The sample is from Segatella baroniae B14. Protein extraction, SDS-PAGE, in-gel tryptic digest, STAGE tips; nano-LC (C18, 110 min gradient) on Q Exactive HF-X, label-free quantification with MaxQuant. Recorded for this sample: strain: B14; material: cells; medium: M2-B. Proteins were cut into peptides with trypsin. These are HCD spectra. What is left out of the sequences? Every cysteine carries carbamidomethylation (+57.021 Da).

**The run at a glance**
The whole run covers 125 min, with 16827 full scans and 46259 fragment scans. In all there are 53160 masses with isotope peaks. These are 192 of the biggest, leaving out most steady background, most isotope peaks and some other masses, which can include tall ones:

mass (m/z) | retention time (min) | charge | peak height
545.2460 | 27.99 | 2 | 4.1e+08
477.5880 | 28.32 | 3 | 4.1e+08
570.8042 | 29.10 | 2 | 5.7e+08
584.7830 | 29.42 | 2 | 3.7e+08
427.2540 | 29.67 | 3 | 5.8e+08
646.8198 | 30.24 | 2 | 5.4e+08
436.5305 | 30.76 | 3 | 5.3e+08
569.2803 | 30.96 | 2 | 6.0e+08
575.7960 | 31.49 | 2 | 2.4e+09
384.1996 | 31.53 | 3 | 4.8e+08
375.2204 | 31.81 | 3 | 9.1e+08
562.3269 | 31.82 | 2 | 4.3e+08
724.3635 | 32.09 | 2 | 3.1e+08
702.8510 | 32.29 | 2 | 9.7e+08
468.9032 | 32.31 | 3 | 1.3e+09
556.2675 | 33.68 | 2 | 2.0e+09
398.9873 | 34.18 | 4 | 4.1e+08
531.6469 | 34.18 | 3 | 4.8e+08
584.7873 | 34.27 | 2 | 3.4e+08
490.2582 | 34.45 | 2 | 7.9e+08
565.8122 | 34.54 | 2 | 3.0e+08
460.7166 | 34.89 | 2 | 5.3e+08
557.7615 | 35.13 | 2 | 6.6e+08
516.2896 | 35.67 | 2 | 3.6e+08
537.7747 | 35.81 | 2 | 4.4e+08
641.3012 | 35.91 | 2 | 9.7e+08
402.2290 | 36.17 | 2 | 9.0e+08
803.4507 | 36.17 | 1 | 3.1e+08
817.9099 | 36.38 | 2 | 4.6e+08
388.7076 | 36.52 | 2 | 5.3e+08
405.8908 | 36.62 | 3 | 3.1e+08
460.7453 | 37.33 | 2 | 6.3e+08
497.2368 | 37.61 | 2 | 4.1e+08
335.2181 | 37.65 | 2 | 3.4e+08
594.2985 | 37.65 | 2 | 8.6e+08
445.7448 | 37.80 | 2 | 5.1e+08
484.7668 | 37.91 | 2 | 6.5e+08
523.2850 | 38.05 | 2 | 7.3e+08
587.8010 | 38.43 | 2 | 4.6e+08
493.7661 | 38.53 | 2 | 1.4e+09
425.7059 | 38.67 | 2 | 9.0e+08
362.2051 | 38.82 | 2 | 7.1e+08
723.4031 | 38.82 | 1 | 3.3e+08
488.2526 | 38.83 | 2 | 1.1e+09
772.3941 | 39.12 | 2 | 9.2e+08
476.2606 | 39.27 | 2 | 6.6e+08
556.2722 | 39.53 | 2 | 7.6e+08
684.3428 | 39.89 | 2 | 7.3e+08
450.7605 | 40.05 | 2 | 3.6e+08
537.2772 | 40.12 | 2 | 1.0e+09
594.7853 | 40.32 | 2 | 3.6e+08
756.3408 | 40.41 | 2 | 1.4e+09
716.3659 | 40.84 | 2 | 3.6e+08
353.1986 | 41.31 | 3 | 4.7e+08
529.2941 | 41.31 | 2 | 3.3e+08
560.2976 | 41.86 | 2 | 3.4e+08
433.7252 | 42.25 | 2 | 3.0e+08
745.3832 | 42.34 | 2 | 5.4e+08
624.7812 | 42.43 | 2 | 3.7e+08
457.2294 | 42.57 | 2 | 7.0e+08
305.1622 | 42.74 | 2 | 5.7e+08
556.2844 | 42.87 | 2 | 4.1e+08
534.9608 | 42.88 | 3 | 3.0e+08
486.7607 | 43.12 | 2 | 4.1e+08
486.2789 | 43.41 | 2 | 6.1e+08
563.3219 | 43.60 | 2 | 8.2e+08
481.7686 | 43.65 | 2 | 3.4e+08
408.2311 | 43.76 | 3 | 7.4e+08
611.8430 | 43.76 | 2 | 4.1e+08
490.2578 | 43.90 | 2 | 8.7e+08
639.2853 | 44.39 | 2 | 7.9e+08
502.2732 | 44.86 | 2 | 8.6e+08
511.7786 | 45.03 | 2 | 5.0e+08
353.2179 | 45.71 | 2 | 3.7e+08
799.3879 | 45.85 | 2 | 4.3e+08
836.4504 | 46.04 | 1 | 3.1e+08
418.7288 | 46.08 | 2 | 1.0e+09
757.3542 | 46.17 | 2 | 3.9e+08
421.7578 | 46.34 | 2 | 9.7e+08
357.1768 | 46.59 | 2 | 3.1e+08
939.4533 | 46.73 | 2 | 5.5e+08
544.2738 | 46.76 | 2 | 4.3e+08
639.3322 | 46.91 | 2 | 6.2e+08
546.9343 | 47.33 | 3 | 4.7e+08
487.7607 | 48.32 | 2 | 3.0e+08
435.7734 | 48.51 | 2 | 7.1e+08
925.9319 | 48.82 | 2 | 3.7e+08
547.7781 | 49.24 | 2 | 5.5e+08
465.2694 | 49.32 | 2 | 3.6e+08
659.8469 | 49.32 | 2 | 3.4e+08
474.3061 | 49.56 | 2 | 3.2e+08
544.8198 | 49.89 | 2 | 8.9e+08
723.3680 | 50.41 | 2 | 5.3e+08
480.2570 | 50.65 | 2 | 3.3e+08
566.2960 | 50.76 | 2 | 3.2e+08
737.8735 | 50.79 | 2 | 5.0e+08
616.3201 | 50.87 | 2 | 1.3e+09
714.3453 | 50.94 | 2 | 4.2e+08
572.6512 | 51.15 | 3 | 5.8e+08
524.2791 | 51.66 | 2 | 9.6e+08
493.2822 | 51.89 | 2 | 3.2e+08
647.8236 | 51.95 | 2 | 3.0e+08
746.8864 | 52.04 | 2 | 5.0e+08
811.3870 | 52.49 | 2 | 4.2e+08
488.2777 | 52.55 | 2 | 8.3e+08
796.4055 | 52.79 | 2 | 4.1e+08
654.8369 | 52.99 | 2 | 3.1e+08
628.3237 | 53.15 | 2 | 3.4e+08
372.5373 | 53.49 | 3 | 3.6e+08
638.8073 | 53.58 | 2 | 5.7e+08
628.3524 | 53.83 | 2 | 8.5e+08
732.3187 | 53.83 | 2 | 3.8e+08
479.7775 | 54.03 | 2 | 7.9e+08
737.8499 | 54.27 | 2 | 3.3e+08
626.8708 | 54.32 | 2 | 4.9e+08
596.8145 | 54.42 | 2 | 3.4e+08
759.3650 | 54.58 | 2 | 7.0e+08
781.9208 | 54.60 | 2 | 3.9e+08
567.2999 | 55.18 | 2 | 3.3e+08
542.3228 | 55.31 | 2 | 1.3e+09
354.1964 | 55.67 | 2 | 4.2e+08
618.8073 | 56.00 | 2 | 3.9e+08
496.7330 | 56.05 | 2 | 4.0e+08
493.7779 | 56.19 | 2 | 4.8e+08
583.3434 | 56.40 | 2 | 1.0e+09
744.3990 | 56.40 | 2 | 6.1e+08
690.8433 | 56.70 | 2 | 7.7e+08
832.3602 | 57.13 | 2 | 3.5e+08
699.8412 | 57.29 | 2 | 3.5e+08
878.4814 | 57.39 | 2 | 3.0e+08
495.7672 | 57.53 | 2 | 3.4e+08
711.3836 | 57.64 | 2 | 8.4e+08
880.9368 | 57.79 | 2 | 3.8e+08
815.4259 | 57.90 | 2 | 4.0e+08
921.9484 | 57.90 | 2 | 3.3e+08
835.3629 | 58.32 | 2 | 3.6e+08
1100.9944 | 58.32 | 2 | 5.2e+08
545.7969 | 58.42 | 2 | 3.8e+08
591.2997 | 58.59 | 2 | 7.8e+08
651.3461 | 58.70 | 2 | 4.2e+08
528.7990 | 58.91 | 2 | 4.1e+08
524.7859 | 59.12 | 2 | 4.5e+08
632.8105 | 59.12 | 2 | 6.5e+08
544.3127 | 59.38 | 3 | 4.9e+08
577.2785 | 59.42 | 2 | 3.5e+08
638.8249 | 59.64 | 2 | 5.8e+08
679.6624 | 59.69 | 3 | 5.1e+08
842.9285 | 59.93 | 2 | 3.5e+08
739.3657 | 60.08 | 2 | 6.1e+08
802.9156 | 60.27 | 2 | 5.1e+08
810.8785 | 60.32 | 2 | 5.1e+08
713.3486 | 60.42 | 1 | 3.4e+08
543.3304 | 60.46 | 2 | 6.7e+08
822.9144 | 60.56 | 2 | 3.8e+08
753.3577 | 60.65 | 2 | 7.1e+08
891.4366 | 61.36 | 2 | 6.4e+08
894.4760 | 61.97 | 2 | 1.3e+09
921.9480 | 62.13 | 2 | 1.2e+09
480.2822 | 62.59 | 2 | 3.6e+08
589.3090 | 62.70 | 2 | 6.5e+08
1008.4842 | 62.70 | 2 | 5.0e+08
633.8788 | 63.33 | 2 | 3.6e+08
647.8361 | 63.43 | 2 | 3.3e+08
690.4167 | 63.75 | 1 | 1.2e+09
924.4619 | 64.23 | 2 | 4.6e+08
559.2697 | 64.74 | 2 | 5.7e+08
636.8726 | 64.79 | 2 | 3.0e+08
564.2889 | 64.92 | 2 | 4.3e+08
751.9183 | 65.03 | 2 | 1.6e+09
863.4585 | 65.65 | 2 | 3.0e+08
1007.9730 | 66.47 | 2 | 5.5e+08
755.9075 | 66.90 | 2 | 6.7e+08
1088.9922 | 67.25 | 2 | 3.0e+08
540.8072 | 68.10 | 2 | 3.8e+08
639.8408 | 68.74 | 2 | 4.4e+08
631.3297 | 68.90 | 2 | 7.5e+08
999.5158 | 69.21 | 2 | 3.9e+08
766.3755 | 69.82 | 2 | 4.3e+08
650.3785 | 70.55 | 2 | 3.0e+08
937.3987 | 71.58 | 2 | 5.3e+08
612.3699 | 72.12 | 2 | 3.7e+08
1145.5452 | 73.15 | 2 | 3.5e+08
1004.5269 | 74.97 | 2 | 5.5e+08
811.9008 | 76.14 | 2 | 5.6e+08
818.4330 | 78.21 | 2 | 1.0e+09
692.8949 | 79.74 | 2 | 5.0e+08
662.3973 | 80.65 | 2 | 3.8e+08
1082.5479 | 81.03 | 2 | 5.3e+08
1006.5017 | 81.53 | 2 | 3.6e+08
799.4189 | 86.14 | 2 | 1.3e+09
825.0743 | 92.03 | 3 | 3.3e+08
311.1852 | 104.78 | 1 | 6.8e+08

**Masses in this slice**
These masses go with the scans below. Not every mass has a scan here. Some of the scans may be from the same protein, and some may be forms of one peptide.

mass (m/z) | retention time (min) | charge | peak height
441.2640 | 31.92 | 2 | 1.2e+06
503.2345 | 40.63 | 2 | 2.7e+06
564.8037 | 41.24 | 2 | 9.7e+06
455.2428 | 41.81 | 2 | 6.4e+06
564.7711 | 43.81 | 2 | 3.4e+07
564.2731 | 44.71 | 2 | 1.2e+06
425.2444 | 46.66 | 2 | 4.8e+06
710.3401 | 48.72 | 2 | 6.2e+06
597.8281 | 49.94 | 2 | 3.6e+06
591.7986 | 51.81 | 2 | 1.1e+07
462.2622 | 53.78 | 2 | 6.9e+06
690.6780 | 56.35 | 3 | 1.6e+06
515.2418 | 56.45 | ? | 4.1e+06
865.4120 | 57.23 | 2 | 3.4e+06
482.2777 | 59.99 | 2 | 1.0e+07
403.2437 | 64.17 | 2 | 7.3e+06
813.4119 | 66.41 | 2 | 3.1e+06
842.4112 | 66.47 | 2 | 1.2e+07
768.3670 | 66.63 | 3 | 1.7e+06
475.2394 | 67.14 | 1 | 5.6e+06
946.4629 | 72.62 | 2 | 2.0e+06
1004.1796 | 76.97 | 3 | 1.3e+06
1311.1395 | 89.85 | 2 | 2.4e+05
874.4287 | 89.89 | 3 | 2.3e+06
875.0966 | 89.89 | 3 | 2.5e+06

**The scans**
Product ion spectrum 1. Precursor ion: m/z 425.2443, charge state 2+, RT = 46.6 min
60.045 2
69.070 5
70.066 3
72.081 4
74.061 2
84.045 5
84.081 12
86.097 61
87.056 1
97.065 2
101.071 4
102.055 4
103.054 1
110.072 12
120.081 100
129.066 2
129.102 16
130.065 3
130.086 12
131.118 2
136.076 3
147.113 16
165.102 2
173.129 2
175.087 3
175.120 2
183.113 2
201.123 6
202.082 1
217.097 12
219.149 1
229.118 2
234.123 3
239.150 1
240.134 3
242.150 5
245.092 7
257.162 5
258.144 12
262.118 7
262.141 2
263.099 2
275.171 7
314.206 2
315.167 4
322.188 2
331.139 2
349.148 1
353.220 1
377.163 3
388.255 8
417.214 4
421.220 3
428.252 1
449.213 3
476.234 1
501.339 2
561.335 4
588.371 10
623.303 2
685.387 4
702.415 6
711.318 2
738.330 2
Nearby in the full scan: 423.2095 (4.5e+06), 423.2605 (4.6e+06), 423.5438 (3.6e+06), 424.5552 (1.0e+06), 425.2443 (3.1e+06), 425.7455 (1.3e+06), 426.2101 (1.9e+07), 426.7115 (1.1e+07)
ID: FNSLLQK
Estimated probability: 99%
Alternatives: none
Annotation: Imm-F at 120.08; Imm-L/I at 86.10; y1 at 147.11; y1-H2O at 129.10; Imm-K-NH3 at 84.08; y2-NH3 at 258.14; y1-NH3 at 130.09; y5 at 588.37; y3 at 388.26; y2 at 275.17; b2 at 262.12; b2-NH3 at 245.09; int. SL at 201.12; y6 at 702.42; int. LQ at 242.15; y2-H2O at 257.16; Imm-Q-NH3 at 84.05; y6-NH3 at 685.39; int. NSL at 315.17; Imm-Q at 101.07; a2 at 234.12; y4 at 501.34; b3-H2O at 331.14; int. SLL at 314.21; int. SL-CO at 173.13; int. SL-H2O at 183.11; Imm-S at 60.05; int. NS at 202.08; b3 at 349.15; int. NSLL at 428.25; Imm-N at 87.06

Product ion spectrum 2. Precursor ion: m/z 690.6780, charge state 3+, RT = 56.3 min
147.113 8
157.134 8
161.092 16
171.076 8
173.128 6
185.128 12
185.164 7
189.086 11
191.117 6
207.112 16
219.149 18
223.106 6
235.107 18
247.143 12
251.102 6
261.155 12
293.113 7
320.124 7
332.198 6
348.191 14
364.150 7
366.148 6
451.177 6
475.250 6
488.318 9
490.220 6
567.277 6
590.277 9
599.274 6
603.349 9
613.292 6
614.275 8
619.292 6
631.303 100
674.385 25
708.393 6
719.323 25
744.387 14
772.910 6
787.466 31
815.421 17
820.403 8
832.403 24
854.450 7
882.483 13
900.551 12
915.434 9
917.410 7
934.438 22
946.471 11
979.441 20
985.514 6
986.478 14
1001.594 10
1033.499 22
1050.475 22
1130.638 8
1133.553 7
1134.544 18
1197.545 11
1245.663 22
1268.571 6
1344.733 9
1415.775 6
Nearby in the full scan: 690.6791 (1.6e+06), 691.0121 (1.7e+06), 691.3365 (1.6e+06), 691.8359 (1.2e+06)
ID: TSSSYEAVDETIIADKVNK
Estimated probability: 99%
Alternatives: none
Annotation: y7 at 787.47; y6 at 674.39; y11 at 1245.66; a2 at 161.09; y8 at 900.55; y2 at 261.16; b2 at 189.09; y9 at 1001.59; y12 at 1344.73; y5 at 603.35; y4 at 488.32; y1 at 147.11; y10 at 1130.64; b2-H2O at 171.08; int. YEA at 364.15; y15++ at 854.45; y14++ at 772.91; y13 at 1415.78; y13++ at 708.39
Probably mixed in: VFTSMAIPGSENK/2 at m/z 690.84, with b2 at 247.14; b3 at 348.19; y6 at 631.30; y7 at 744.39; y8 at 815.42; y9 at 946.47; y10 at 1033.50; y11 at 1134.54

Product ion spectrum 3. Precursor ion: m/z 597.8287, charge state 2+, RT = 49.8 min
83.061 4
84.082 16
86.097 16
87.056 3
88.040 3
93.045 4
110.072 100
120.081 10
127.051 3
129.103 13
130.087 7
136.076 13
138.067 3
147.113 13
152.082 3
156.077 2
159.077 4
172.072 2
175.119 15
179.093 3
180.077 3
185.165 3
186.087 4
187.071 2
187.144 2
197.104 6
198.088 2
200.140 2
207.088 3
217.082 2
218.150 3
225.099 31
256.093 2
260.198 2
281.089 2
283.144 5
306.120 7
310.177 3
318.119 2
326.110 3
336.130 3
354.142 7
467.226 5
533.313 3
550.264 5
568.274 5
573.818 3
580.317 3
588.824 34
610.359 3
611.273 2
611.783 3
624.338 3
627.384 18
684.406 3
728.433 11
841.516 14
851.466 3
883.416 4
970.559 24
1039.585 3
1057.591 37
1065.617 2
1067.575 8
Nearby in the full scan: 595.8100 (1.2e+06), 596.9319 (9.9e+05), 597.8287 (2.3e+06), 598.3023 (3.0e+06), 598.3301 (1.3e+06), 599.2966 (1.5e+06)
ID: HSELTPILER
Estimated probability: 99%
Alternatives: none
Annotation: Imm-H at 110.07; y9 at 1057.59; parent-H2O++ at 588.82; b2 at 225.10; y8 at 970.56; y5 at 627.38; Imm-L/I at 86.10; y1 at 175.12; y7 at 841.52; y6 at 728.43; b3 at 354.14; a2 at 197.10; b5 at 568.27; b4 at 467.23; b5-H2O at 550.26; b3-H2O at 336.13; y9-H2O at 1039.59; y5-NH3 at 610.36; b2-H2O at 207.09; int. SE at 217.08

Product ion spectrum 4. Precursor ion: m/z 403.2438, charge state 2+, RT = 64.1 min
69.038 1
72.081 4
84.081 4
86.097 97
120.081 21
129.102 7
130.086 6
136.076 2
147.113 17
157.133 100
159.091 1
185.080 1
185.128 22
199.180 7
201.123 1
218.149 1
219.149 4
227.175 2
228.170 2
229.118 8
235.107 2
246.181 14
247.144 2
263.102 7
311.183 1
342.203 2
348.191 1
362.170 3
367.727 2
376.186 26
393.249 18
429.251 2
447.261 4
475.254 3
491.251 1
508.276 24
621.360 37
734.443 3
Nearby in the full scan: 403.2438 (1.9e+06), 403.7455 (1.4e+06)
ID: ALIDFVK
Estimated probability: 99%
Alternatives: none
Annotation: a2 at 157.13; Imm-L/I at 86.10; y5 at 621.36; int. IDF at 376.19; y4 at 508.28; b2 at 185.13; Imm-F at 120.08; y3 at 393.25; y1 at 147.11; y2 at 246.18; int. ID at 229.12; int. LI-CO at 199.18; int. DF at 263.10; y1-H2O at 129.10; y1-NH3 at 130.09; Imm-K-NH3 at 84.08; Imm-V at 72.08; int. FV-CO at 219.15; int. IDFV at 475.25; y6 at 734.44; int. DFV at 362.17; int. DF-CO at 235.11; int. FV at 247.14; y2-H2O at 228.17; int. LID at 342.20; int. LI at 227.18; y6++ at 367.73; int. ID-CO at 201.12; y4-NH3 at 491.25; y5++ at 311.18

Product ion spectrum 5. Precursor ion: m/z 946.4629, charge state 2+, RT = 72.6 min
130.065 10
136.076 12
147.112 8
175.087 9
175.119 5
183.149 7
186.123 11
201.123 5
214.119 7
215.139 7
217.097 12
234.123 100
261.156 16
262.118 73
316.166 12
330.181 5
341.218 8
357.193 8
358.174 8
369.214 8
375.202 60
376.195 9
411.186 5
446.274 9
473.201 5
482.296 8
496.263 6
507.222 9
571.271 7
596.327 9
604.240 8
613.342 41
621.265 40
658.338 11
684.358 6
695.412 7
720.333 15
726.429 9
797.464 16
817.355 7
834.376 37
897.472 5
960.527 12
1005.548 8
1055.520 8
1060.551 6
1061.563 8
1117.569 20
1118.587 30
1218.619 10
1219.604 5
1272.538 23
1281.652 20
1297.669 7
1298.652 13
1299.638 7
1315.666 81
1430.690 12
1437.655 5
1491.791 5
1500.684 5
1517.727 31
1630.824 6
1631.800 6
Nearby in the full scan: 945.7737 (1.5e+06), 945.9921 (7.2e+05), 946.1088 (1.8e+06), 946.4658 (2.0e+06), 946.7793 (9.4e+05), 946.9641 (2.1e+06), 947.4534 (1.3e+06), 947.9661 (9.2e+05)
ID: NFISDPTGIINVNMDNK
Estimated probability: 99%
Alternatives: none
Annotation: a2 at 234.12; y12 at 1315.67; b2 at 262.12; b3 at 375.20; y5 at 621.27; y7 at 834.38; y14 at 1517.73; y10 at 1117.57; y2 at 261.16; y6 at 720.33; y12-NH3 at 1298.65; y13 at 1430.69; y12++ at 658.34; int. NV-CO at 186.12; y11 at 1218.62; y4 at 507.22; int. PTGI at 369.21; y1 at 147.11; b3-NH3 at 358.17; int. PTGII at 482.30; b3-H2O at 357.19; int. IIN at 341.22; y5-NH3 at 604.24; y7-NH3 at 817.36; int. NV at 214.12; y12-H2O at 1297.67; y15 at 1630.82; y9 at 1060.55; int. IS at 201.12; y14-NH3 at 1500.68

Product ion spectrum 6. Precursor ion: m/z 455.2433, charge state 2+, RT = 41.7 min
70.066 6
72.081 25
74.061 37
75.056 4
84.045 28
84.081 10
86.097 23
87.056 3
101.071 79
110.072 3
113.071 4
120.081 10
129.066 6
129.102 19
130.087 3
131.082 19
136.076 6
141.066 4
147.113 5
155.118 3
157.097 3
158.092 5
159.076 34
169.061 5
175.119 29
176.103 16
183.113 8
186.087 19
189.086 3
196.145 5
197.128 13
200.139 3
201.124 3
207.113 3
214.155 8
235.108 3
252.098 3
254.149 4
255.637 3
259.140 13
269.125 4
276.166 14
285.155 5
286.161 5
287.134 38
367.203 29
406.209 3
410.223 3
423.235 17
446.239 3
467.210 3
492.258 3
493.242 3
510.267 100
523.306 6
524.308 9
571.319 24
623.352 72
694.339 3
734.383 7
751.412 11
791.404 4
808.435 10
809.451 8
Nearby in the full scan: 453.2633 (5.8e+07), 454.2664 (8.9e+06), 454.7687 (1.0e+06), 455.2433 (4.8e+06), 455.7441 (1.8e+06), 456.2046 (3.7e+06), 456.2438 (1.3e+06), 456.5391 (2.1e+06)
ID: TGQISFTR
Estimated probability: 99%
Alternatives: none
Annotation: y4 at 510.27; Imm-Q at 101.07; y5 at 623.35; b3 at 287.13; a1 at 74.06; b2 at 159.08; y6-H2O++ at 367.20; y1 at 175.12; Imm-Q-NH3 at 84.05; Imm-L/I at 86.10; a2 at 131.08; int. GQ at 186.09; y3 at 423.24; y2 at 276.17; a3 at 259.14; y6 at 751.41; y7 at 808.44; Imm-F at 120.08; int. IS-H2O at 183.11; y6-NH3 at 734.38; y1-NH3 at 158.09; y7-NH3 at 791.40; b2-H2O at 141.07; b3-H2O at 269.13; y4++ at 255.64; parent-H2O++ at 446.24; y3-NH3 at 406.21; int. SF-CO at 207.11; y4-H2O at 492.26; y4-NH3 at 493.24; int. SF at 235.11; int. IS at 201.12

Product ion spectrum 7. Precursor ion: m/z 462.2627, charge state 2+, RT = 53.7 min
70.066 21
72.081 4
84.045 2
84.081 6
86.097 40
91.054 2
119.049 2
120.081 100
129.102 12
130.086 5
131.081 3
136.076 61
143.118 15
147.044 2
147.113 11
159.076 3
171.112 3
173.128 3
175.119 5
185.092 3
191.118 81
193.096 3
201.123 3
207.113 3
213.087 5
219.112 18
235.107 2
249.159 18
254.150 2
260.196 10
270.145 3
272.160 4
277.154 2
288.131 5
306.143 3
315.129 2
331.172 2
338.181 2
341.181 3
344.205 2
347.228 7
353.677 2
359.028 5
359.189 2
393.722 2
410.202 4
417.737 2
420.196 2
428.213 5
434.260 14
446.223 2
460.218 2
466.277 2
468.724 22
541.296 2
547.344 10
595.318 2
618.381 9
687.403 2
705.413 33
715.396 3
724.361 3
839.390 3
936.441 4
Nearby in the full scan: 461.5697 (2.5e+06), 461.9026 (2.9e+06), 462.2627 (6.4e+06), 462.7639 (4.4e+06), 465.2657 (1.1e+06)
ID: AFSAISSLK
Estimated probability: 99%
Alternatives: none
Annotation: Imm-F at 120.08; a2 at 191.12; Imm-L/I at 86.10; y7 at 705.41; b2 at 219.11; y4 at 434.26; y1-H2O at 129.10; y1 at 147.11; y5 at 547.34; y2 at 260.20; y6 at 618.38; y3 at 347.23; Imm-K-NH3 at 84.08; b3-H2O at 288.13; y1-NH3 at 130.09; int. SAI at 272.16; int. IS at 201.12; int. IS-CO at 173.13; b3 at 306.14; int. SA-CO at 131.08; int. FS-CO at 207.11; int. SA at 159.08; int. FS at 235.11; y7-H2O at 687.40; int. SAIS at 359.19; y8-H2O++ at 417.74; y7-H2O++ at 344.21; int. SAI-H2O at 254.15

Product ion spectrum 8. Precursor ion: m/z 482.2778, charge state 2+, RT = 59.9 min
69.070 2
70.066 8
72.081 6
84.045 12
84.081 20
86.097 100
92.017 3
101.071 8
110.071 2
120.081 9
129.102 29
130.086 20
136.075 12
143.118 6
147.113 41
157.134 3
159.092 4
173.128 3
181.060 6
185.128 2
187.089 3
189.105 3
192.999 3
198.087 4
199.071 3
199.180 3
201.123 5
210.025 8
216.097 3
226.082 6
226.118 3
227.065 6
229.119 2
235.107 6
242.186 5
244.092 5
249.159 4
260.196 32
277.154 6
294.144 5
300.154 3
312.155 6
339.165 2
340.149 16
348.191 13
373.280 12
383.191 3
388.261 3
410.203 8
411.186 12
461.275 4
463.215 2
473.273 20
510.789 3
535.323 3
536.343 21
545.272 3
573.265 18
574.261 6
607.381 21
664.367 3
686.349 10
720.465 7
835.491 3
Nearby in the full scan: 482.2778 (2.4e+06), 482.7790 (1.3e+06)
ID: QDLAYILK
Estimated probability: 99%
Alternatives: none
Annotation: Imm-L/I at 86.10; y1 at 147.11; y2 at 260.20; y1-H2O at 129.10; y5 at 607.38; y4 at 536.34; Imm-K-NH3 at 84.08; y1-NH3 at 130.09; parent-H2O++ at 473.27; b5-H2O at 573.27; b3-NH3 at 340.15; int. LAY at 348.19; y3 at 373.28; b4-NH3 at 411.19; Imm-Y at 136.08; Imm-Q-NH3 at 84.05; b6-H2O at 686.35; a1 at 101.07; b4-H2O at 410.20; y6 at 720.47; b2-H2O at 226.08; int. AY at 235.11; b2-NH3 at 227.07; int. YI at 277.15; int. DL-CO at 201.12; b2 at 244.09; y2-H2O at 242.19; int. YI-CO at 249.16; int. LAYI at 461.28; int. DLA at 300.15; a2 at 216.10; y7 at 835.49; int. LA-CO at 157.13; int. DL at 229.12; b3-H2O at 339.17; int. DLAY at 463.22; int. LA at 185.13

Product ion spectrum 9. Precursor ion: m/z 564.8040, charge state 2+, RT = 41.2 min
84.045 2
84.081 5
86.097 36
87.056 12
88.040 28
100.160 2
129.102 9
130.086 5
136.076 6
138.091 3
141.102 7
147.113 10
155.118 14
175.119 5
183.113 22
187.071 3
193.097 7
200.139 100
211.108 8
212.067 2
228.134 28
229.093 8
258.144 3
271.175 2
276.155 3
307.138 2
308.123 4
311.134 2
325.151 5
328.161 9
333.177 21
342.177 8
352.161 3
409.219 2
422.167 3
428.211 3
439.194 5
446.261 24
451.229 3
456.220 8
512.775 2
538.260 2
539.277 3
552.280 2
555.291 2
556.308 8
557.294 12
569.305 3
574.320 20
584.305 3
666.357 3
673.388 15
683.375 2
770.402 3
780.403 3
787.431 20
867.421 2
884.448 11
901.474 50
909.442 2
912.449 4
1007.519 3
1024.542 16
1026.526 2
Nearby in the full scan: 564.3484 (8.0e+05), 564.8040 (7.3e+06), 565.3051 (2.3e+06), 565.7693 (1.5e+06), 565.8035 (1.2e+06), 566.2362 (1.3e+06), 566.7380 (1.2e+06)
ID: NLNNVQLGEK
Estimated probability: 99%
Alternatives: none
Annotation: a2 at 200.14; y8 at 901.47; Imm-L/I at 86.10; b2 at 228.13; y4 at 446.26; y3 at 333.18; y7 at 787.43; y5 at 574.32; y6 at 673.39; y5-NH3 at 557.29; a1 at 87.06; y8-NH3 at 884.45; y1 at 147.11; y1-H2O at 129.10; int. NNV at 328.16; b3 at 342.18; int. NN at 229.09; b2-NH3 at 211.11; y5-H2O at 556.31; b4 at 456.22; Imm-K-NH3 at 84.08; b3-NH3 at 325.15; b4-NH3 at 439.19; y1-NH3 at 130.09; int. GE at 187.07; y7-NH3 at 770.40; y2 at 276.16; y2-H2O at 258.14; int. QLGE at 428.21; b5 at 555.29; b5-NH3 at 538.26; Imm-E-H2O at 84.05
Probably mixed in: GYENGSLAYR/2 at m/z 565.27, with y1 at 175.12; y3 at 409.22; y6 at 666.36; y7 at 780.40; y8 at 909.44

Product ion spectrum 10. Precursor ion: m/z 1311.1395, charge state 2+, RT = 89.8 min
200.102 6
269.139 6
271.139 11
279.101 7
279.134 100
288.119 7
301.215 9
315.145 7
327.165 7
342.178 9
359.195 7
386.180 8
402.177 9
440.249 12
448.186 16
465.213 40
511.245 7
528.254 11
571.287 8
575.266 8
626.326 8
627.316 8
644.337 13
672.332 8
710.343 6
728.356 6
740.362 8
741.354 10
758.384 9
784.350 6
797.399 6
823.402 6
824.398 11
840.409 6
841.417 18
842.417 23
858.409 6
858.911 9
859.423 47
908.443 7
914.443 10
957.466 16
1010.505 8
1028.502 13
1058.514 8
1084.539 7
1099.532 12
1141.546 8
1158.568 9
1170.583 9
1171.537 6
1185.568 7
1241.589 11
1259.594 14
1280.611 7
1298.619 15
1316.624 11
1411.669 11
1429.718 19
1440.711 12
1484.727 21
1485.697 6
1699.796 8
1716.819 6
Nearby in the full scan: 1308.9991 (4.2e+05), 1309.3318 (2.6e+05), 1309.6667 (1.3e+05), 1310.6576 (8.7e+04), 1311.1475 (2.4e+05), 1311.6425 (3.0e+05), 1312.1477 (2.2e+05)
ID: TGLSVWNTPAMTGITEGVAAAQWPY
Estimated probability: 90%
Alternatives: none
Annotation: y2 at 279.13; b8 at 859.42; y3 at 465.21; b8-NH3 at 842.42; b14 at 1429.72; b8-H2O at 841.42; b13-H2O at 1298.62; b12 at 1259.59; b6 at 644.34; b5-H2O at 440.25; b13 at 1316.62; int. AAQ at 271.14; b12-H2O at 1241.59; b7-NH3 at 741.35; b7 at 758.38; int. WNT at 402.18; int. AAAQ at 342.18; b11 at 1158.57; b10-NH3 at 1010.51; b7-H2O at 740.36; int. AQW at 386.18; b11-NH3 at 1141.55; b6-H2O at 626.33; b17-NH3 at 1699.80; int. PAMTGI at 571.29; b4 at 359.20; int. QW at 315.15; int. TEG at 288.12; int. AQ at 200.10; b17 at 1716.82

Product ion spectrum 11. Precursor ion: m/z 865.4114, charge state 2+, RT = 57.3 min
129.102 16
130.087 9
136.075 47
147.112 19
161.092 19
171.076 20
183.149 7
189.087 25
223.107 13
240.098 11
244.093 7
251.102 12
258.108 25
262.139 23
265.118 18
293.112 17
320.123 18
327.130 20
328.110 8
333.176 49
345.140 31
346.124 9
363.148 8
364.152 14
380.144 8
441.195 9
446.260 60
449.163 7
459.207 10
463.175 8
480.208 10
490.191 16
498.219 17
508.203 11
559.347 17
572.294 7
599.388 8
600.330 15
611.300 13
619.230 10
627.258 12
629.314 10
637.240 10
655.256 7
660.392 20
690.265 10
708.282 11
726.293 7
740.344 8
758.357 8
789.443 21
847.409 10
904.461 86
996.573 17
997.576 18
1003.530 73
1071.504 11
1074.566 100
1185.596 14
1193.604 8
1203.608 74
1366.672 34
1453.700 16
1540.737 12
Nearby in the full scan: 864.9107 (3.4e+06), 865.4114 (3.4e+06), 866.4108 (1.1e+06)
ID: TSSSYEAVDETIIADK at M+1
Estimated probability: 99%
Alternatives: none
Annotation: y10 at 1074.57; y8 at 904.46; y11 at 1203.61; y9 at 1003.53; y4 at 446.26; y3 at 333.18; Imm-Y at 136.08; y12 at 1366.67; b4-H2O at 345.14; b2 at 189.09; b3-H2O at 258.11; y2 at 262.14; y6 at 660.39; b2-H2O at 171.08; a2 at 161.09; y1 at 147.11; int. YE-CO at 265.12; y5 at 559.35; int. YE at 293.11; y13 at 1453.70; y1-H2O at 129.10; int. YEA at 364.15; y11-H2O at 1185.60; int. SY-CO at 223.11; a6 at 627.26; y14 at 1540.74; int. SY at 251.10; b5-H2O at 508.20; b7-H2O at 708.28; int. DETI at 459.21; b6-H2O at 637.24; y1-NH3 at 130.09; int. DET at 346.12; int. SYE at 380.14; b4 at 363.15; b7 at 726.29; b6 at 655.26

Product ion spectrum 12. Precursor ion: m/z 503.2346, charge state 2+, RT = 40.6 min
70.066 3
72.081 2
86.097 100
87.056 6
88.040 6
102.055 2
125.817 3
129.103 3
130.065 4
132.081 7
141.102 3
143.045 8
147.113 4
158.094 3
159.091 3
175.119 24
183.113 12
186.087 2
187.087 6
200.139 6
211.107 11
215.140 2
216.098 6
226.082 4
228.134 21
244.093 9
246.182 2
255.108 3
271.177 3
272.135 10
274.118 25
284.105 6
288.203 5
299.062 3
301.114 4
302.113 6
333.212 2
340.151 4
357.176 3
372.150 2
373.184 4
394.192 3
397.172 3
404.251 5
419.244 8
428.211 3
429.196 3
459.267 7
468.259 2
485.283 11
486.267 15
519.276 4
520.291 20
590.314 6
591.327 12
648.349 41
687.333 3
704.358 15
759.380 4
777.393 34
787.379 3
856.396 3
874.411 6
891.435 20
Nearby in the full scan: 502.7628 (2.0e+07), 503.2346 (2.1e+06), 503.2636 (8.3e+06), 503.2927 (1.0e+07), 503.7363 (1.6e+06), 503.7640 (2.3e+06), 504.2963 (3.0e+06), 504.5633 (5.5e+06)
ID: DWNADASVK
Estimated probability: 99%
Alternatives: none
Annotation: a2 at 274.12; y7 at 704.36; b2 at 302.11; y6 at 590.31; Imm-N at 87.06; b2-H2O at 284.11; a1 at 88.04; y4 at 404.25; y1 at 147.11; y5 at 519.28; y7-NH3 at 687.33; y1-H2O at 129.10; Imm-W at 159.09; Imm-V at 72.08; y2 at 246.18; y3 at 333.21
Probably mixed in: INEGATMIR/2 at m/z 502.76, with y1 at 175.12; b2 at 228.13; y2 at 288.20; b3 at 357.18; y3 at 419.24; y4 at 520.29; y5 at 591.33; y6 at 648.35; y7 at 777.39; y8 at 891.44

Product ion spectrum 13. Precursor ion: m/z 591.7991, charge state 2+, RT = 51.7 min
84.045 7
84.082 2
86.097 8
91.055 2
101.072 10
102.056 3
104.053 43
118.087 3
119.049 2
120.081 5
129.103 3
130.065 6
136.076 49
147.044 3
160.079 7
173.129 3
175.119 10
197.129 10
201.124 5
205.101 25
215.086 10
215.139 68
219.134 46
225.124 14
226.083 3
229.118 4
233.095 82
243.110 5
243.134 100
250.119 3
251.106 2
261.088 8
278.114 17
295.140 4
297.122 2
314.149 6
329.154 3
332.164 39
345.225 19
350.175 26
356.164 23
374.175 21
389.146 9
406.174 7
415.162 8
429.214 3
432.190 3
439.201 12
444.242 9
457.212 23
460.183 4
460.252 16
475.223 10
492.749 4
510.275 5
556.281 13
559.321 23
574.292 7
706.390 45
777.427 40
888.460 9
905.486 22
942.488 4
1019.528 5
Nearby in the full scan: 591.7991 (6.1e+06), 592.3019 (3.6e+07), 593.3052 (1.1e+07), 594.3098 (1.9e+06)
ID: YNQAFVDAVR
Estimated probability: 99%
Alternatives: none
Annotation: Imm-Y at 136.08; y6 at 706.39; y7 at 777.43; y5 at 559.32; y8 at 905.49; y3 at 345.23; b2 at 278.11; y4 at 460.25; Imm-Q at 101.07; y1 at 175.12; b3-NH3 at 389.15; y8-NH3 at 888.46; y8-H2O++ at 444.24; b2-NH3 at 261.09; b3 at 406.17; Imm-Q-NH3 at 84.05; int. NQA at 314.15; Imm-F at 120.08; y9 at 1019.53; b4-NH3 at 460.18; a2 at 250.12

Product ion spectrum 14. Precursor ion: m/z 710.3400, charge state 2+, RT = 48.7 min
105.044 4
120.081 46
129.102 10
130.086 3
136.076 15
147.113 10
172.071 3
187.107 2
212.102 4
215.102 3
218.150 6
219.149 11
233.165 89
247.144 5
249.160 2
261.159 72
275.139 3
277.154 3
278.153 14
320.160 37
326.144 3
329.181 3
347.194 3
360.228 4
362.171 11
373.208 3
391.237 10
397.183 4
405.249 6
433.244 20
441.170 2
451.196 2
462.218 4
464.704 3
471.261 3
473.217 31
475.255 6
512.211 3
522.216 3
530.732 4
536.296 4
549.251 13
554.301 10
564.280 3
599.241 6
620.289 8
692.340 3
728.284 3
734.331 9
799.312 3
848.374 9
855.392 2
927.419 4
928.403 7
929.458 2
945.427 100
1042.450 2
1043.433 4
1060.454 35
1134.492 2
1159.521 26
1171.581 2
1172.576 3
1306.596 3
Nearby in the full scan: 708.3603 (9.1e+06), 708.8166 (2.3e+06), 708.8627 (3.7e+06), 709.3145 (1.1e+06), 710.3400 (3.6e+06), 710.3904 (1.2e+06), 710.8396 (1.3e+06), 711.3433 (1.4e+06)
ID: LFVDPNNASDEAK
Estimated probability: 99%
Alternatives: none
Annotation: y9 at 945.43; a2 at 233.17; b2 at 261.16; Imm-F at 120.08; y10 at 1060.45; y9++ at 473.22; y11 at 1159.52; y5 at 549.25; int. FV-CO at 219.15; int. FVD at 362.17; y1 at 147.11; b5-H2O at 554.30; y1-H2O at 129.10; y7 at 734.33; y8 at 848.37; y6 at 620.29; y9-NH3 at 928.40; int. PNNASD at 599.24; b4 at 475.26; y2 at 218.15; int. FV at 247.14; y10++ at 530.73; b3 at 360.23; y9-H2O at 927.42; y4 at 462.22; y10-NH3 at 1043.43; int. PN at 212.10; int. PNNA at 397.18; y1-NH3 at 130.09; y9-NH3++ at 464.70; int. PNN at 326.14; y3 at 347.19; y3-H2O at 329.18; y10-NH3++ at 522.22; y12 at 1306.60; int. VD at 215.10; y10-H2O at 1042.45; int. DPNN at 441.17; int. VD-CO at 187.11

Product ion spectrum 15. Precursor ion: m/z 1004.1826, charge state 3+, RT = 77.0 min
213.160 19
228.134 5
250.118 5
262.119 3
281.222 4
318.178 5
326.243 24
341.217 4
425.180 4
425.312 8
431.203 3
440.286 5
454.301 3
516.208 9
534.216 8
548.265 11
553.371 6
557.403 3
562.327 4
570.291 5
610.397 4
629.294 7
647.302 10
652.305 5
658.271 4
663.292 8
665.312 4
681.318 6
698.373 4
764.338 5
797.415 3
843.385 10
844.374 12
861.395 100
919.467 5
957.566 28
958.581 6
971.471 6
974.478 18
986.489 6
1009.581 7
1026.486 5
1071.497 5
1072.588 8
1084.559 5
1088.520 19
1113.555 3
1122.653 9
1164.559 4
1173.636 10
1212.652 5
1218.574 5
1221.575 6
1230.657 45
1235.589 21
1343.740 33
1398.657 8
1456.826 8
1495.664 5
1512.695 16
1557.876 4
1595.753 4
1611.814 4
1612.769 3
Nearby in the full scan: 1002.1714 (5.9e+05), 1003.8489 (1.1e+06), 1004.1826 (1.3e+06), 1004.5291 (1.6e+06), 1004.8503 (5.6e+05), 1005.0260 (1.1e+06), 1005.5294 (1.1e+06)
ID: VLIVQGPSTNISSTVNYFNLPTDTENGK at M+2
Estimated probability: 99%
Alternatives: none
Annotation: y8 at 861.40; b3 at 326.24; y11 at 1235.59; y10 at 1088.52; b2 at 213.16; y9 at 974.48; y13 at 1512.70; y8-NH3 at 844.37; y5 at 548.27; y8-H2O at 843.39; b11 at 1122.65; y12 at 1398.66; b4 at 425.31; y6 at 663.29; b5 at 553.37; y3 at 318.18; y13-NH3 at 1495.66; y7 at 764.34; y11-NH3 at 1218.57; y10-NH3 at 1071.50; int. VQ at 228.13; int. IVQ at 341.22; b6 at 610.40; int. PTDTEN at 658.27; int. NYF at 425.18; y8++ at 431.20; int. LIVQ at 454.30; int. FN at 262.12

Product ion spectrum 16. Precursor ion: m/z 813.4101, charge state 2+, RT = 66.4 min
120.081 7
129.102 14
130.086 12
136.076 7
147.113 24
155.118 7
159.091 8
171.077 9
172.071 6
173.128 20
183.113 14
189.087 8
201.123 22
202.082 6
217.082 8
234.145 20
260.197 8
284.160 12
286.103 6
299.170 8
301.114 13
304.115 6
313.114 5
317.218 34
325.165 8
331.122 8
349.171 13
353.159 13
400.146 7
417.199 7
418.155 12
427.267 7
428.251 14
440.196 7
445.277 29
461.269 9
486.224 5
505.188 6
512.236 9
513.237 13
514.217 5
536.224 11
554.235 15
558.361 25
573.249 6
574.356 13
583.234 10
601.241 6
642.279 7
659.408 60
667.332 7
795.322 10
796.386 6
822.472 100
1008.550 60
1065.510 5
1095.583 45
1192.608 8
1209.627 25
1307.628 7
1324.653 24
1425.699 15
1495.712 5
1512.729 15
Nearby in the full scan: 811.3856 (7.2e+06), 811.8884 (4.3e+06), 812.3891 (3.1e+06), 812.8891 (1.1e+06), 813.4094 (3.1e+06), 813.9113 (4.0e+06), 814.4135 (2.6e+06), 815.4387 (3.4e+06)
ID: ISTDNSWYTLQGIK
Estimated probability: 99%
Alternatives: none
Annotation: y7 at 822.47; y6 at 659.41; y8 at 1008.55; y9 at 1095.58; y3 at 317.22; y4 at 445.28; y10 at 1209.63; y5 at 558.36; y1 at 147.11; y11 at 1324.65; b2 at 201.12; a2 at 173.13; y12 at 1425.70; y13 at 1512.73; y4-NH3 at 428.25; y1-H2O at 129.10; b2-H2O at 183.11; b3-H2O at 284.16; y1-NH3 at 130.09; int. STDN at 418.16; int. ST-H2O at 171.08; int. ST at 189.09; int. TD at 217.08; Imm-W at 159.09; y2 at 260.20; int. TDN at 331.12; y10-NH3 at 1192.61; int. LQG at 299.17; b4 at 417.20; y4-H2O at 427.27; Imm-Y at 136.08; y11-NH3 at 1307.63; int. NS at 202.08; int. STD-H2O at 286.10; int. STD at 304.12; b6-NH3 at 601.24; y13-NH3 at 1495.71; int. TDN-H2O at 313.11; b5-NH3 at 514.22

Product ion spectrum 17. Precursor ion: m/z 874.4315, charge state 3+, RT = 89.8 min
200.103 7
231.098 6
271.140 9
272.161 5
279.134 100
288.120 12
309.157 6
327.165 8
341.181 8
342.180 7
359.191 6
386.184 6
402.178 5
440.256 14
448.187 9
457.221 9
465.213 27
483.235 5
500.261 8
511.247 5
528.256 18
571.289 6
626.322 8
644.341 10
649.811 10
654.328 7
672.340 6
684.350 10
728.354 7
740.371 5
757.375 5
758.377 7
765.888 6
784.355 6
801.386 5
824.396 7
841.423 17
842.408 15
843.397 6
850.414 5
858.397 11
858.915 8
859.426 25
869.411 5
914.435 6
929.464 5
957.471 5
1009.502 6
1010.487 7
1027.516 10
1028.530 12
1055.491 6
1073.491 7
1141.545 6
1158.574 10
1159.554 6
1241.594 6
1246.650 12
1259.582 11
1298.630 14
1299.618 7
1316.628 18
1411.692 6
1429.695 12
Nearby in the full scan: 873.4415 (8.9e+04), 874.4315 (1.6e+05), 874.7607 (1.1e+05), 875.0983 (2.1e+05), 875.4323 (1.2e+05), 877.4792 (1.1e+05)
The same neutral mass as scan 10, in a different charge state and at about the same time. Shared peaks include that scan's b6, b7, b8, b11, b13, b14, y2 and y3.
ID: TGLSVWNTPAMTGITEGVAAAQWPY
Estimated probability: 90%
Alternatives: none
Annotation: y2 at 279.13; y3 at 465.21; b8 at 859.43; b13 at 1316.63; b8-H2O at 841.42; b8-NH3 at 842.41; b13-H2O at 1298.63; b5-H2O at 440.26; int. TEG at 288.12; b14 at 1429.70; b10 at 1027.52; b6 at 644.34; b11 at 1158.57; int. AAQ at 271.14; int. AAQW at 457.22; b4-H2O at 341.18; b6-H2O at 626.32; b13-NH3 at 1299.62; int. AQ at 200.10; b7 at 758.38; b10-NH3 at 1010.49; y10-H2O at 1073.49; int. TE at 231.10; b4 at 359.19; int. PAMTGI at 571.29; b12-H2O at 1241.59; b10-H2O at 1009.50; b14-H2O at 1411.69; int. AQW at 386.18; b11-NH3 at 1141.55; b7-H2O at 740.37; int. AQWP at 483.24; b3 at 272.16; int. WNT at 402.18

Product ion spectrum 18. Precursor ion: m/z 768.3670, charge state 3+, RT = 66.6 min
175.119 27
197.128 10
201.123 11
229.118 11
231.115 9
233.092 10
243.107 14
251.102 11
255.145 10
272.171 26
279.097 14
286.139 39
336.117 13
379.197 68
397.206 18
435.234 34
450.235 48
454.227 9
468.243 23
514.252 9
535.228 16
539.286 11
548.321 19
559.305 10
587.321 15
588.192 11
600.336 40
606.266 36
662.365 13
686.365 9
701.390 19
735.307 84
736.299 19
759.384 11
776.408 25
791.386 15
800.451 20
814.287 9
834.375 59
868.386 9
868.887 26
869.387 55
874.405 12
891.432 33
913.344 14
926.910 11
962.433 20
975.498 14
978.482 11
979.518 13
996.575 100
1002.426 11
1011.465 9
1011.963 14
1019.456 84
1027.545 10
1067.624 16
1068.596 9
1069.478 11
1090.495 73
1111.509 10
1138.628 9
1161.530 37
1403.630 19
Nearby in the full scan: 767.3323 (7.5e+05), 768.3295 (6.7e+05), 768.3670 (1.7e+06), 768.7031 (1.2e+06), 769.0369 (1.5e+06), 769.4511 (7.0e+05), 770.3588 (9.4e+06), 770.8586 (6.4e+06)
ID: GDIVESVTVNQAAGQVEANMDR
Estimated probability: 99%
Alternatives: none
Annotation: y9 at 1019.46; y6 at 735.31; y10 at 1090.50; y7 at 834.38; b3 at 286.14; y11 at 1161.53; y5 at 606.27; y1 at 175.12; y8 at 962.43; y13 at 1403.63; y4 at 535.23; y9-NH3 at 1002.43; b5 at 514.25

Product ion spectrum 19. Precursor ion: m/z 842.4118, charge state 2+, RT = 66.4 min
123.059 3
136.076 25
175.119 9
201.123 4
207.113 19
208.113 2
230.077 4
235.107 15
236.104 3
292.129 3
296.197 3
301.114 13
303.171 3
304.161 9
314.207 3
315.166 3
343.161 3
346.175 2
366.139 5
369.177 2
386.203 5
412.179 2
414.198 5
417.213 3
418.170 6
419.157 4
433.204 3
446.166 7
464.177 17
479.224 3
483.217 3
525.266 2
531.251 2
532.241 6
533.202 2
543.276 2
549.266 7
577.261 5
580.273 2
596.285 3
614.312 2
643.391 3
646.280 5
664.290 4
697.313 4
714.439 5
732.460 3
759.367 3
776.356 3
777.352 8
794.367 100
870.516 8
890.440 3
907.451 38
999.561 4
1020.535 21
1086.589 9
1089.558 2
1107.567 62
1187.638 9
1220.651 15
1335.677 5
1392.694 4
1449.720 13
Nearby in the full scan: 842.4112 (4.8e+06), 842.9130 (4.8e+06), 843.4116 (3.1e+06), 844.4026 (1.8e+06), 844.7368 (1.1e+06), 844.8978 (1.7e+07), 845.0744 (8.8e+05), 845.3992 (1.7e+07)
ID: YAGGDISLLPTYEER
Estimated probability: 99%
Alternatives: none
Annotation: y6 at 794.37; y9 at 1107.57; y7 at 907.45; Imm-Y at 136.08; y8 at 1020.54; a2 at 207.11; b5 at 464.18; b2 at 235.11; y10 at 1220.65; int. AGGD at 301.11; y13 at 1449.72; y1 at 175.12; y2 at 304.16; a6 at 549.27; b5-H2O at 446.17; y11 at 1335.68; b6 at 577.26; b7-H2O at 646.28; int. GGD at 230.08; int. IS at 201.12; b7 at 664.29; y12 at 1392.69; y5 at 697.31; y3 at 433.20; b8-H2O at 759.37; y6-H2O at 776.36; b3 at 292.13; int. GGDI at 343.16; int. ISL-H2O at 296.20; int. ISL at 314.21; y9-H2O at 1089.56

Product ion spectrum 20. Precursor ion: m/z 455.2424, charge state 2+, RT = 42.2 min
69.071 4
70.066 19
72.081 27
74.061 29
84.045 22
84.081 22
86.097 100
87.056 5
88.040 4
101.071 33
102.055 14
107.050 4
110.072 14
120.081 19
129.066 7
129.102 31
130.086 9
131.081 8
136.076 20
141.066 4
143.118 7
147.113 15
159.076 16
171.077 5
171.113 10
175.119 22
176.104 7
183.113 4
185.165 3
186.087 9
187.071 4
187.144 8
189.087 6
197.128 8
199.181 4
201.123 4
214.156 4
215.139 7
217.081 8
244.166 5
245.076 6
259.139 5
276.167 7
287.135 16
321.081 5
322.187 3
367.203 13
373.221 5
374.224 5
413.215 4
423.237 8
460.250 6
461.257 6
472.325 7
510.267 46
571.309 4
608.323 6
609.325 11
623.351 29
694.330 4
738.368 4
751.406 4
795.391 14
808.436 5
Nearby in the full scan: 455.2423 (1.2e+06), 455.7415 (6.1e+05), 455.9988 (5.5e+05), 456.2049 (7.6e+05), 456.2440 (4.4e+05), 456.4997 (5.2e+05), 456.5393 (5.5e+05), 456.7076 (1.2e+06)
Same precursor as scan 6 and at about the same time. Recurring here: scan 6's b3, y1, y2, y3, y4, y5, y6 and y7.
ID: TGQISFTR
Estimated probability: 99%
Alternatives: none
Annotation: Imm-L/I at 86.10; y4 at 510.27; Imm-Q at 101.07; y5 at 623.35; a1 at 74.06; Imm-Q-NH3 at 84.05; y1 at 175.12; Imm-F at 120.08; b3 at 287.14; b2 at 159.08; y6-H2O++ at 367.20; int. GQ at 186.09; y3 at 423.24; a2 at 131.08; y2 at 276.17; a3 at 259.14; y7 at 808.44; int. IS at 201.12; y6 at 751.41; int. IS-H2O at 183.11; b2-H2O at 141.07

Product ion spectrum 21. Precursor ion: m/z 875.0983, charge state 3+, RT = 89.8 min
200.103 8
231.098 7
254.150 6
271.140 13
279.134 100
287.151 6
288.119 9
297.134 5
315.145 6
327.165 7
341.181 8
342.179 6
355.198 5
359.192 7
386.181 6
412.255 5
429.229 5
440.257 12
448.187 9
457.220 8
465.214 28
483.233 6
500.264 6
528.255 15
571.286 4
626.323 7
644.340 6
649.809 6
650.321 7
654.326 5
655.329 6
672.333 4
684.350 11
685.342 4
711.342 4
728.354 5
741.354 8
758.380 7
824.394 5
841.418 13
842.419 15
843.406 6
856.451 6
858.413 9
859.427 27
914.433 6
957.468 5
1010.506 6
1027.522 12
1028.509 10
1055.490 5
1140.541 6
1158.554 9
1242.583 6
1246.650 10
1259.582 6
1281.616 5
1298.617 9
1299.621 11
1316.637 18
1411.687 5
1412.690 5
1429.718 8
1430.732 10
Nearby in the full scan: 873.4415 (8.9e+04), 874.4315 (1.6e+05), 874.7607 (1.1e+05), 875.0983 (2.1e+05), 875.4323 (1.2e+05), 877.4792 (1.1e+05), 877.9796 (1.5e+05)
ID: TGLSVWNTPAMTGITEGVAAAQWPY at M+2
Estimated probability: 90%
Alternatives: none
Annotation: y2 at 279.13; y3 at 465.21; b8 at 859.43; b13 at 1316.64; b8-H2O M+1 at 842.42; b8-H2O at 841.42; int. AAQ at 271.14; b5-H2O at 440.26; b10 at 1027.52; b13-NH3 at 1299.62; b14 M+1 at 1430.73; int. TEG at 288.12; b11 at 1158.55; b13-H2O at 1298.62; b14 at 1429.72; int. AAQW at 457.22; int. AQ at 200.10; b4-H2O at 341.18; b7-NH3 at 741.35; b6-H2O at 626.32; b4 at 359.19; b7 at 758.38; int. TE at 231.10; b11-H2O at 1140.54; int. AQWP at 483.23; b10-NH3 at 1010.51; int. QW-CO at 287.15; int. AQW at 386.18; b12-NH3 at 1242.58; b3-H2O at 254.15; int. AAAQ at 342.18; int. QW at 315.15; b6 at 644.34; b14-NH3 at 1412.69; b14-H2O at 1411.69; int. PAMTGI at 571.29

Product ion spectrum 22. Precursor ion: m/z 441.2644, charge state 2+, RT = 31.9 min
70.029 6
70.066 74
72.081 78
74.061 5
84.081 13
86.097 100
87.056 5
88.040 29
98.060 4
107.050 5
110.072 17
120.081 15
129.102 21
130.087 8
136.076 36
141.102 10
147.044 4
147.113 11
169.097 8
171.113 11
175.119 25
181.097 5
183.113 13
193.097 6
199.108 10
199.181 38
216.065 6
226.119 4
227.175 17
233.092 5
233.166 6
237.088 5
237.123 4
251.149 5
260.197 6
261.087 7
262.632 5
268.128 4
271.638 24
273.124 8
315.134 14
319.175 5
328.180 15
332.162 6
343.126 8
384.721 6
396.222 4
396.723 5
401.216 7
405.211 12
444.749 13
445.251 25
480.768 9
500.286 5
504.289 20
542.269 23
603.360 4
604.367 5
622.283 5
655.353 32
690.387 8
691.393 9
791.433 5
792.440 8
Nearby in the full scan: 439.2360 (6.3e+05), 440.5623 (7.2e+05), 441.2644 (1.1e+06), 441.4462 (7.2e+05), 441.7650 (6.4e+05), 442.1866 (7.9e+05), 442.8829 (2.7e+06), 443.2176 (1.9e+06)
ID: IILHTER
Estimated probability: 98%
Alternatives: none
Annotation: Imm-L/I at 86.10; a2 at 199.18; y5 at 655.35; y1 at 175.12; y4++ at 271.64; y4 at 542.27; b2 at 227.18; Imm-H at 110.07; y5++ at 328.18; y3 at 405.21; y6++ at 384.72; y5-H2O++ at 319.18; y4-H2O++ at 262.63; Imm-T at 74.06

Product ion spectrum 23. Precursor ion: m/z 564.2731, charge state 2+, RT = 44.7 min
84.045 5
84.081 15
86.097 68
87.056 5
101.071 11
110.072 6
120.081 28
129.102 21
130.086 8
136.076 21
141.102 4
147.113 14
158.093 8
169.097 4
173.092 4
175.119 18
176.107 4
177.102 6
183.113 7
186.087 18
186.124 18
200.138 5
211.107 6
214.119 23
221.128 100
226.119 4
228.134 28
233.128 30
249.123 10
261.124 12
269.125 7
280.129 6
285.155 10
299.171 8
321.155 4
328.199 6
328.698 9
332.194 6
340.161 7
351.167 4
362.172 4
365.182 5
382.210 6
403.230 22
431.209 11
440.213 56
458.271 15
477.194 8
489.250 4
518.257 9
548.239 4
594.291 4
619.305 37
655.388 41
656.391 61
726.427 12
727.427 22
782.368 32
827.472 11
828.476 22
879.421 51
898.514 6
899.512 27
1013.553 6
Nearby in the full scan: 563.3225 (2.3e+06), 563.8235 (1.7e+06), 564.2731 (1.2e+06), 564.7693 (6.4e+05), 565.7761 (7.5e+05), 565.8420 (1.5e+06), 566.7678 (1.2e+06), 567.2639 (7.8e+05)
ID: TFPYTDAGQK
Estimated probability: 99%
Alternatives: none
Annotation: a2 at 221.13; y8++ at 440.21; y8 at 879.42; y6 at 619.31; y7 at 782.37; Imm-F at 120.08; y4 at 403.23; y1-H2O at 129.10; Imm-Y at 136.08; Imm-K-NH3 at 84.08; y1 at 147.11; y8-H2O++ at 431.21; Imm-Q at 101.07; b2 at 249.12; y5 at 518.26; y1-NH3 at 130.09; y3 at 332.19; Imm-Q-NH3 at 84.05; int. PYTDA at 548.24; int. PYT at 362.17
Probably mixed in: INATAPAVNVR/2 at m/z 563.32, with y1 at 175.12; b2 at 228.13; b3 at 299.17; y6 at 655.39; y7 at 726.43; y8 at 827.47; y9 at 898.51

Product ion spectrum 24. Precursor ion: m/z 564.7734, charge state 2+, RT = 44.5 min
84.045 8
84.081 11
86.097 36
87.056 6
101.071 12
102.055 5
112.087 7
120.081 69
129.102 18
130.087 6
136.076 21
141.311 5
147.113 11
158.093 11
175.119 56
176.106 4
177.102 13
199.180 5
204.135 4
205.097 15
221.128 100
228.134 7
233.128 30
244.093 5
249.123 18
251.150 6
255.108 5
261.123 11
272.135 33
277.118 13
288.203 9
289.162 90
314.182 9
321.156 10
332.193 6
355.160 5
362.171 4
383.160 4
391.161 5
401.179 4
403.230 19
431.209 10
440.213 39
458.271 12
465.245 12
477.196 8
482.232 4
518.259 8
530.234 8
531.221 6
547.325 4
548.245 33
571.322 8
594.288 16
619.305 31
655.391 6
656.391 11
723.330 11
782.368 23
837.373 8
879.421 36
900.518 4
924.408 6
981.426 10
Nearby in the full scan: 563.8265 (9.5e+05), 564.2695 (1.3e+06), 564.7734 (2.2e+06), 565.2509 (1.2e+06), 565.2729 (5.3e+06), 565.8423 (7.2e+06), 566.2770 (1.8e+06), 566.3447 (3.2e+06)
ID: TFPYTDAGQK at M+1
Estimated probability: 99%
Alternatives: none
Annotation: a2 at 221.13; Imm-F at 120.08; y8++ at 440.21; y8 at 879.42; y6 at 619.31; y7 at 782.37; Imm-Y at 136.08; y4 at 403.23; b2 at 249.12; y1-H2O at 129.10; Imm-Q at 101.07; Imm-K-NH3 at 84.08; y1 at 147.11; b9 at 981.43; y8-H2O++ at 431.21; y3-H2O at 314.18; y5 at 518.26; int. PYTD at 477.20; Imm-Q-NH3 at 84.05; y1-NH3 at 130.09; y3 at 332.19; int. DAG at 244.09; int. PYT at 362.17

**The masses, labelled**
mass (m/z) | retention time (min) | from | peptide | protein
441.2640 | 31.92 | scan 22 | IILHTER | Arabinogalactan endo-beta-1,4-galactanase (D8DXX7)
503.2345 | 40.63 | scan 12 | DWNADASVK | Endoglucanase 1 (D8DW58)
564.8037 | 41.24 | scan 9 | NLNNVQLGEK | Arabinogalactan endo-beta-1,4-galactanase (D8DXX7)
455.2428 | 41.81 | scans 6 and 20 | TGQISFTR | Endoglucanase 1 (D8DW58)
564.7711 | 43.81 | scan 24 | TFPYTDAGQK at M+1 | Arabinogalactan endo-beta-1,4-galactanase (D8DXX7)
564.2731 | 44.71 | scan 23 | TFPYTDAGQK | Arabinogalactan endo-beta-1,4-galactanase (D8DXX7)
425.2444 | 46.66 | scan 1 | FNSLLQK | Arabinogalactan endo-beta-1,4-galactanase (D8DXX7)
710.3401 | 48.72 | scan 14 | LFVDPNNASDEAK | Arabinogalactan endo-beta-1,4-galactanase (D8DXX7)
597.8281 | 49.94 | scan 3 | HSELTPILER | Endoglucanase 1 (D8DW58)
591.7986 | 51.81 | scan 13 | YNQAFVDAVR | Endoglucanase 1 (D8DW58)
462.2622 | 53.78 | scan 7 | AFSAISSLK | Arabinogalactan endo-beta-1,4-galactanase (D8DXX7)
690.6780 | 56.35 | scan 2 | TSSSYEAVDETIIADKVNK | Endoglucanase 1 (D8DW58)
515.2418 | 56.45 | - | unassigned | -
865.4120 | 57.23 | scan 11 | TSSSYEAVDETIIADK at M+1 | Endoglucanase 1 (D8DW58)
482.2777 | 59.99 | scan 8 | QDLAYILK | Arabinogalactan endo-beta-1,4-galactanase (D8DXX7)
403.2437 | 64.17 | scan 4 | ALIDFVK | Endoglucanase 1 (D8DW58)
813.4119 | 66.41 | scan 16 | ISTDNSWYTLQGIK | Arabinogalactan endo-beta-1,4-galactanase (D8DXX7)
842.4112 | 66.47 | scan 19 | YAGGDISLLPTYEER | Arabinogalactan endo-beta-1,4-galactanase (D8DXX7)
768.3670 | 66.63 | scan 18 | GDIVESVTVNQAAGQVEANMDR | Endoglucanase 1 (D8DW58)
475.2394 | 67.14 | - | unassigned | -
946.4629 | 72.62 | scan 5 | NFISDPTGIINVNMDNK | Arabinogalactan endo-beta-1,4-galactanase (D8DXX7)
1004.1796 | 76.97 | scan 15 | VLIVQGPSTNISSTVNYFNLPTDTENGK at M+2 | Endoglucanase 1 (D8DW58)
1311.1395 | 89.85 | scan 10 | TGLSVWNTPAMTGITEGVAAAQWPY | Endoglucanase 1 (D8DW58)
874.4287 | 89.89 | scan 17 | TGLSVWNTPAMTGITEGVAAAQWPY | Endoglucanase 1 (D8DW58)
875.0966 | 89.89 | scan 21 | TGLSVWNTPAMTGITEGVAAAQWPY at M+2 | Endoglucanase 1 (D8DW58)

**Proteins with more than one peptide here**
- Scans 1, 5, 7, 8, 9, 14, 16, 19, 22, 23 and 24: 10 peptides of Arabinogalactan endo-beta-1,4-galactanase (PBR_0326, D8DXX7, Segatella baroniae). These scans cover residues 24-38, 69-81, 87-94, 130-139, 196-202, 216-222, 307-316 and 371-410 of its 431 residues.
- Scans 2, 3, 4, 6, 10, 11, 12, 13, 15, 17, 18, 20 and 21: 10 peptides of Endoglucanase 1 (PBR_1769, D8DW58, Segatella baroniae). These scans cover residues 117-146, 194-200, 267-285, 323-342, 352-379, 400-408 and 482-506 of its 506 residues.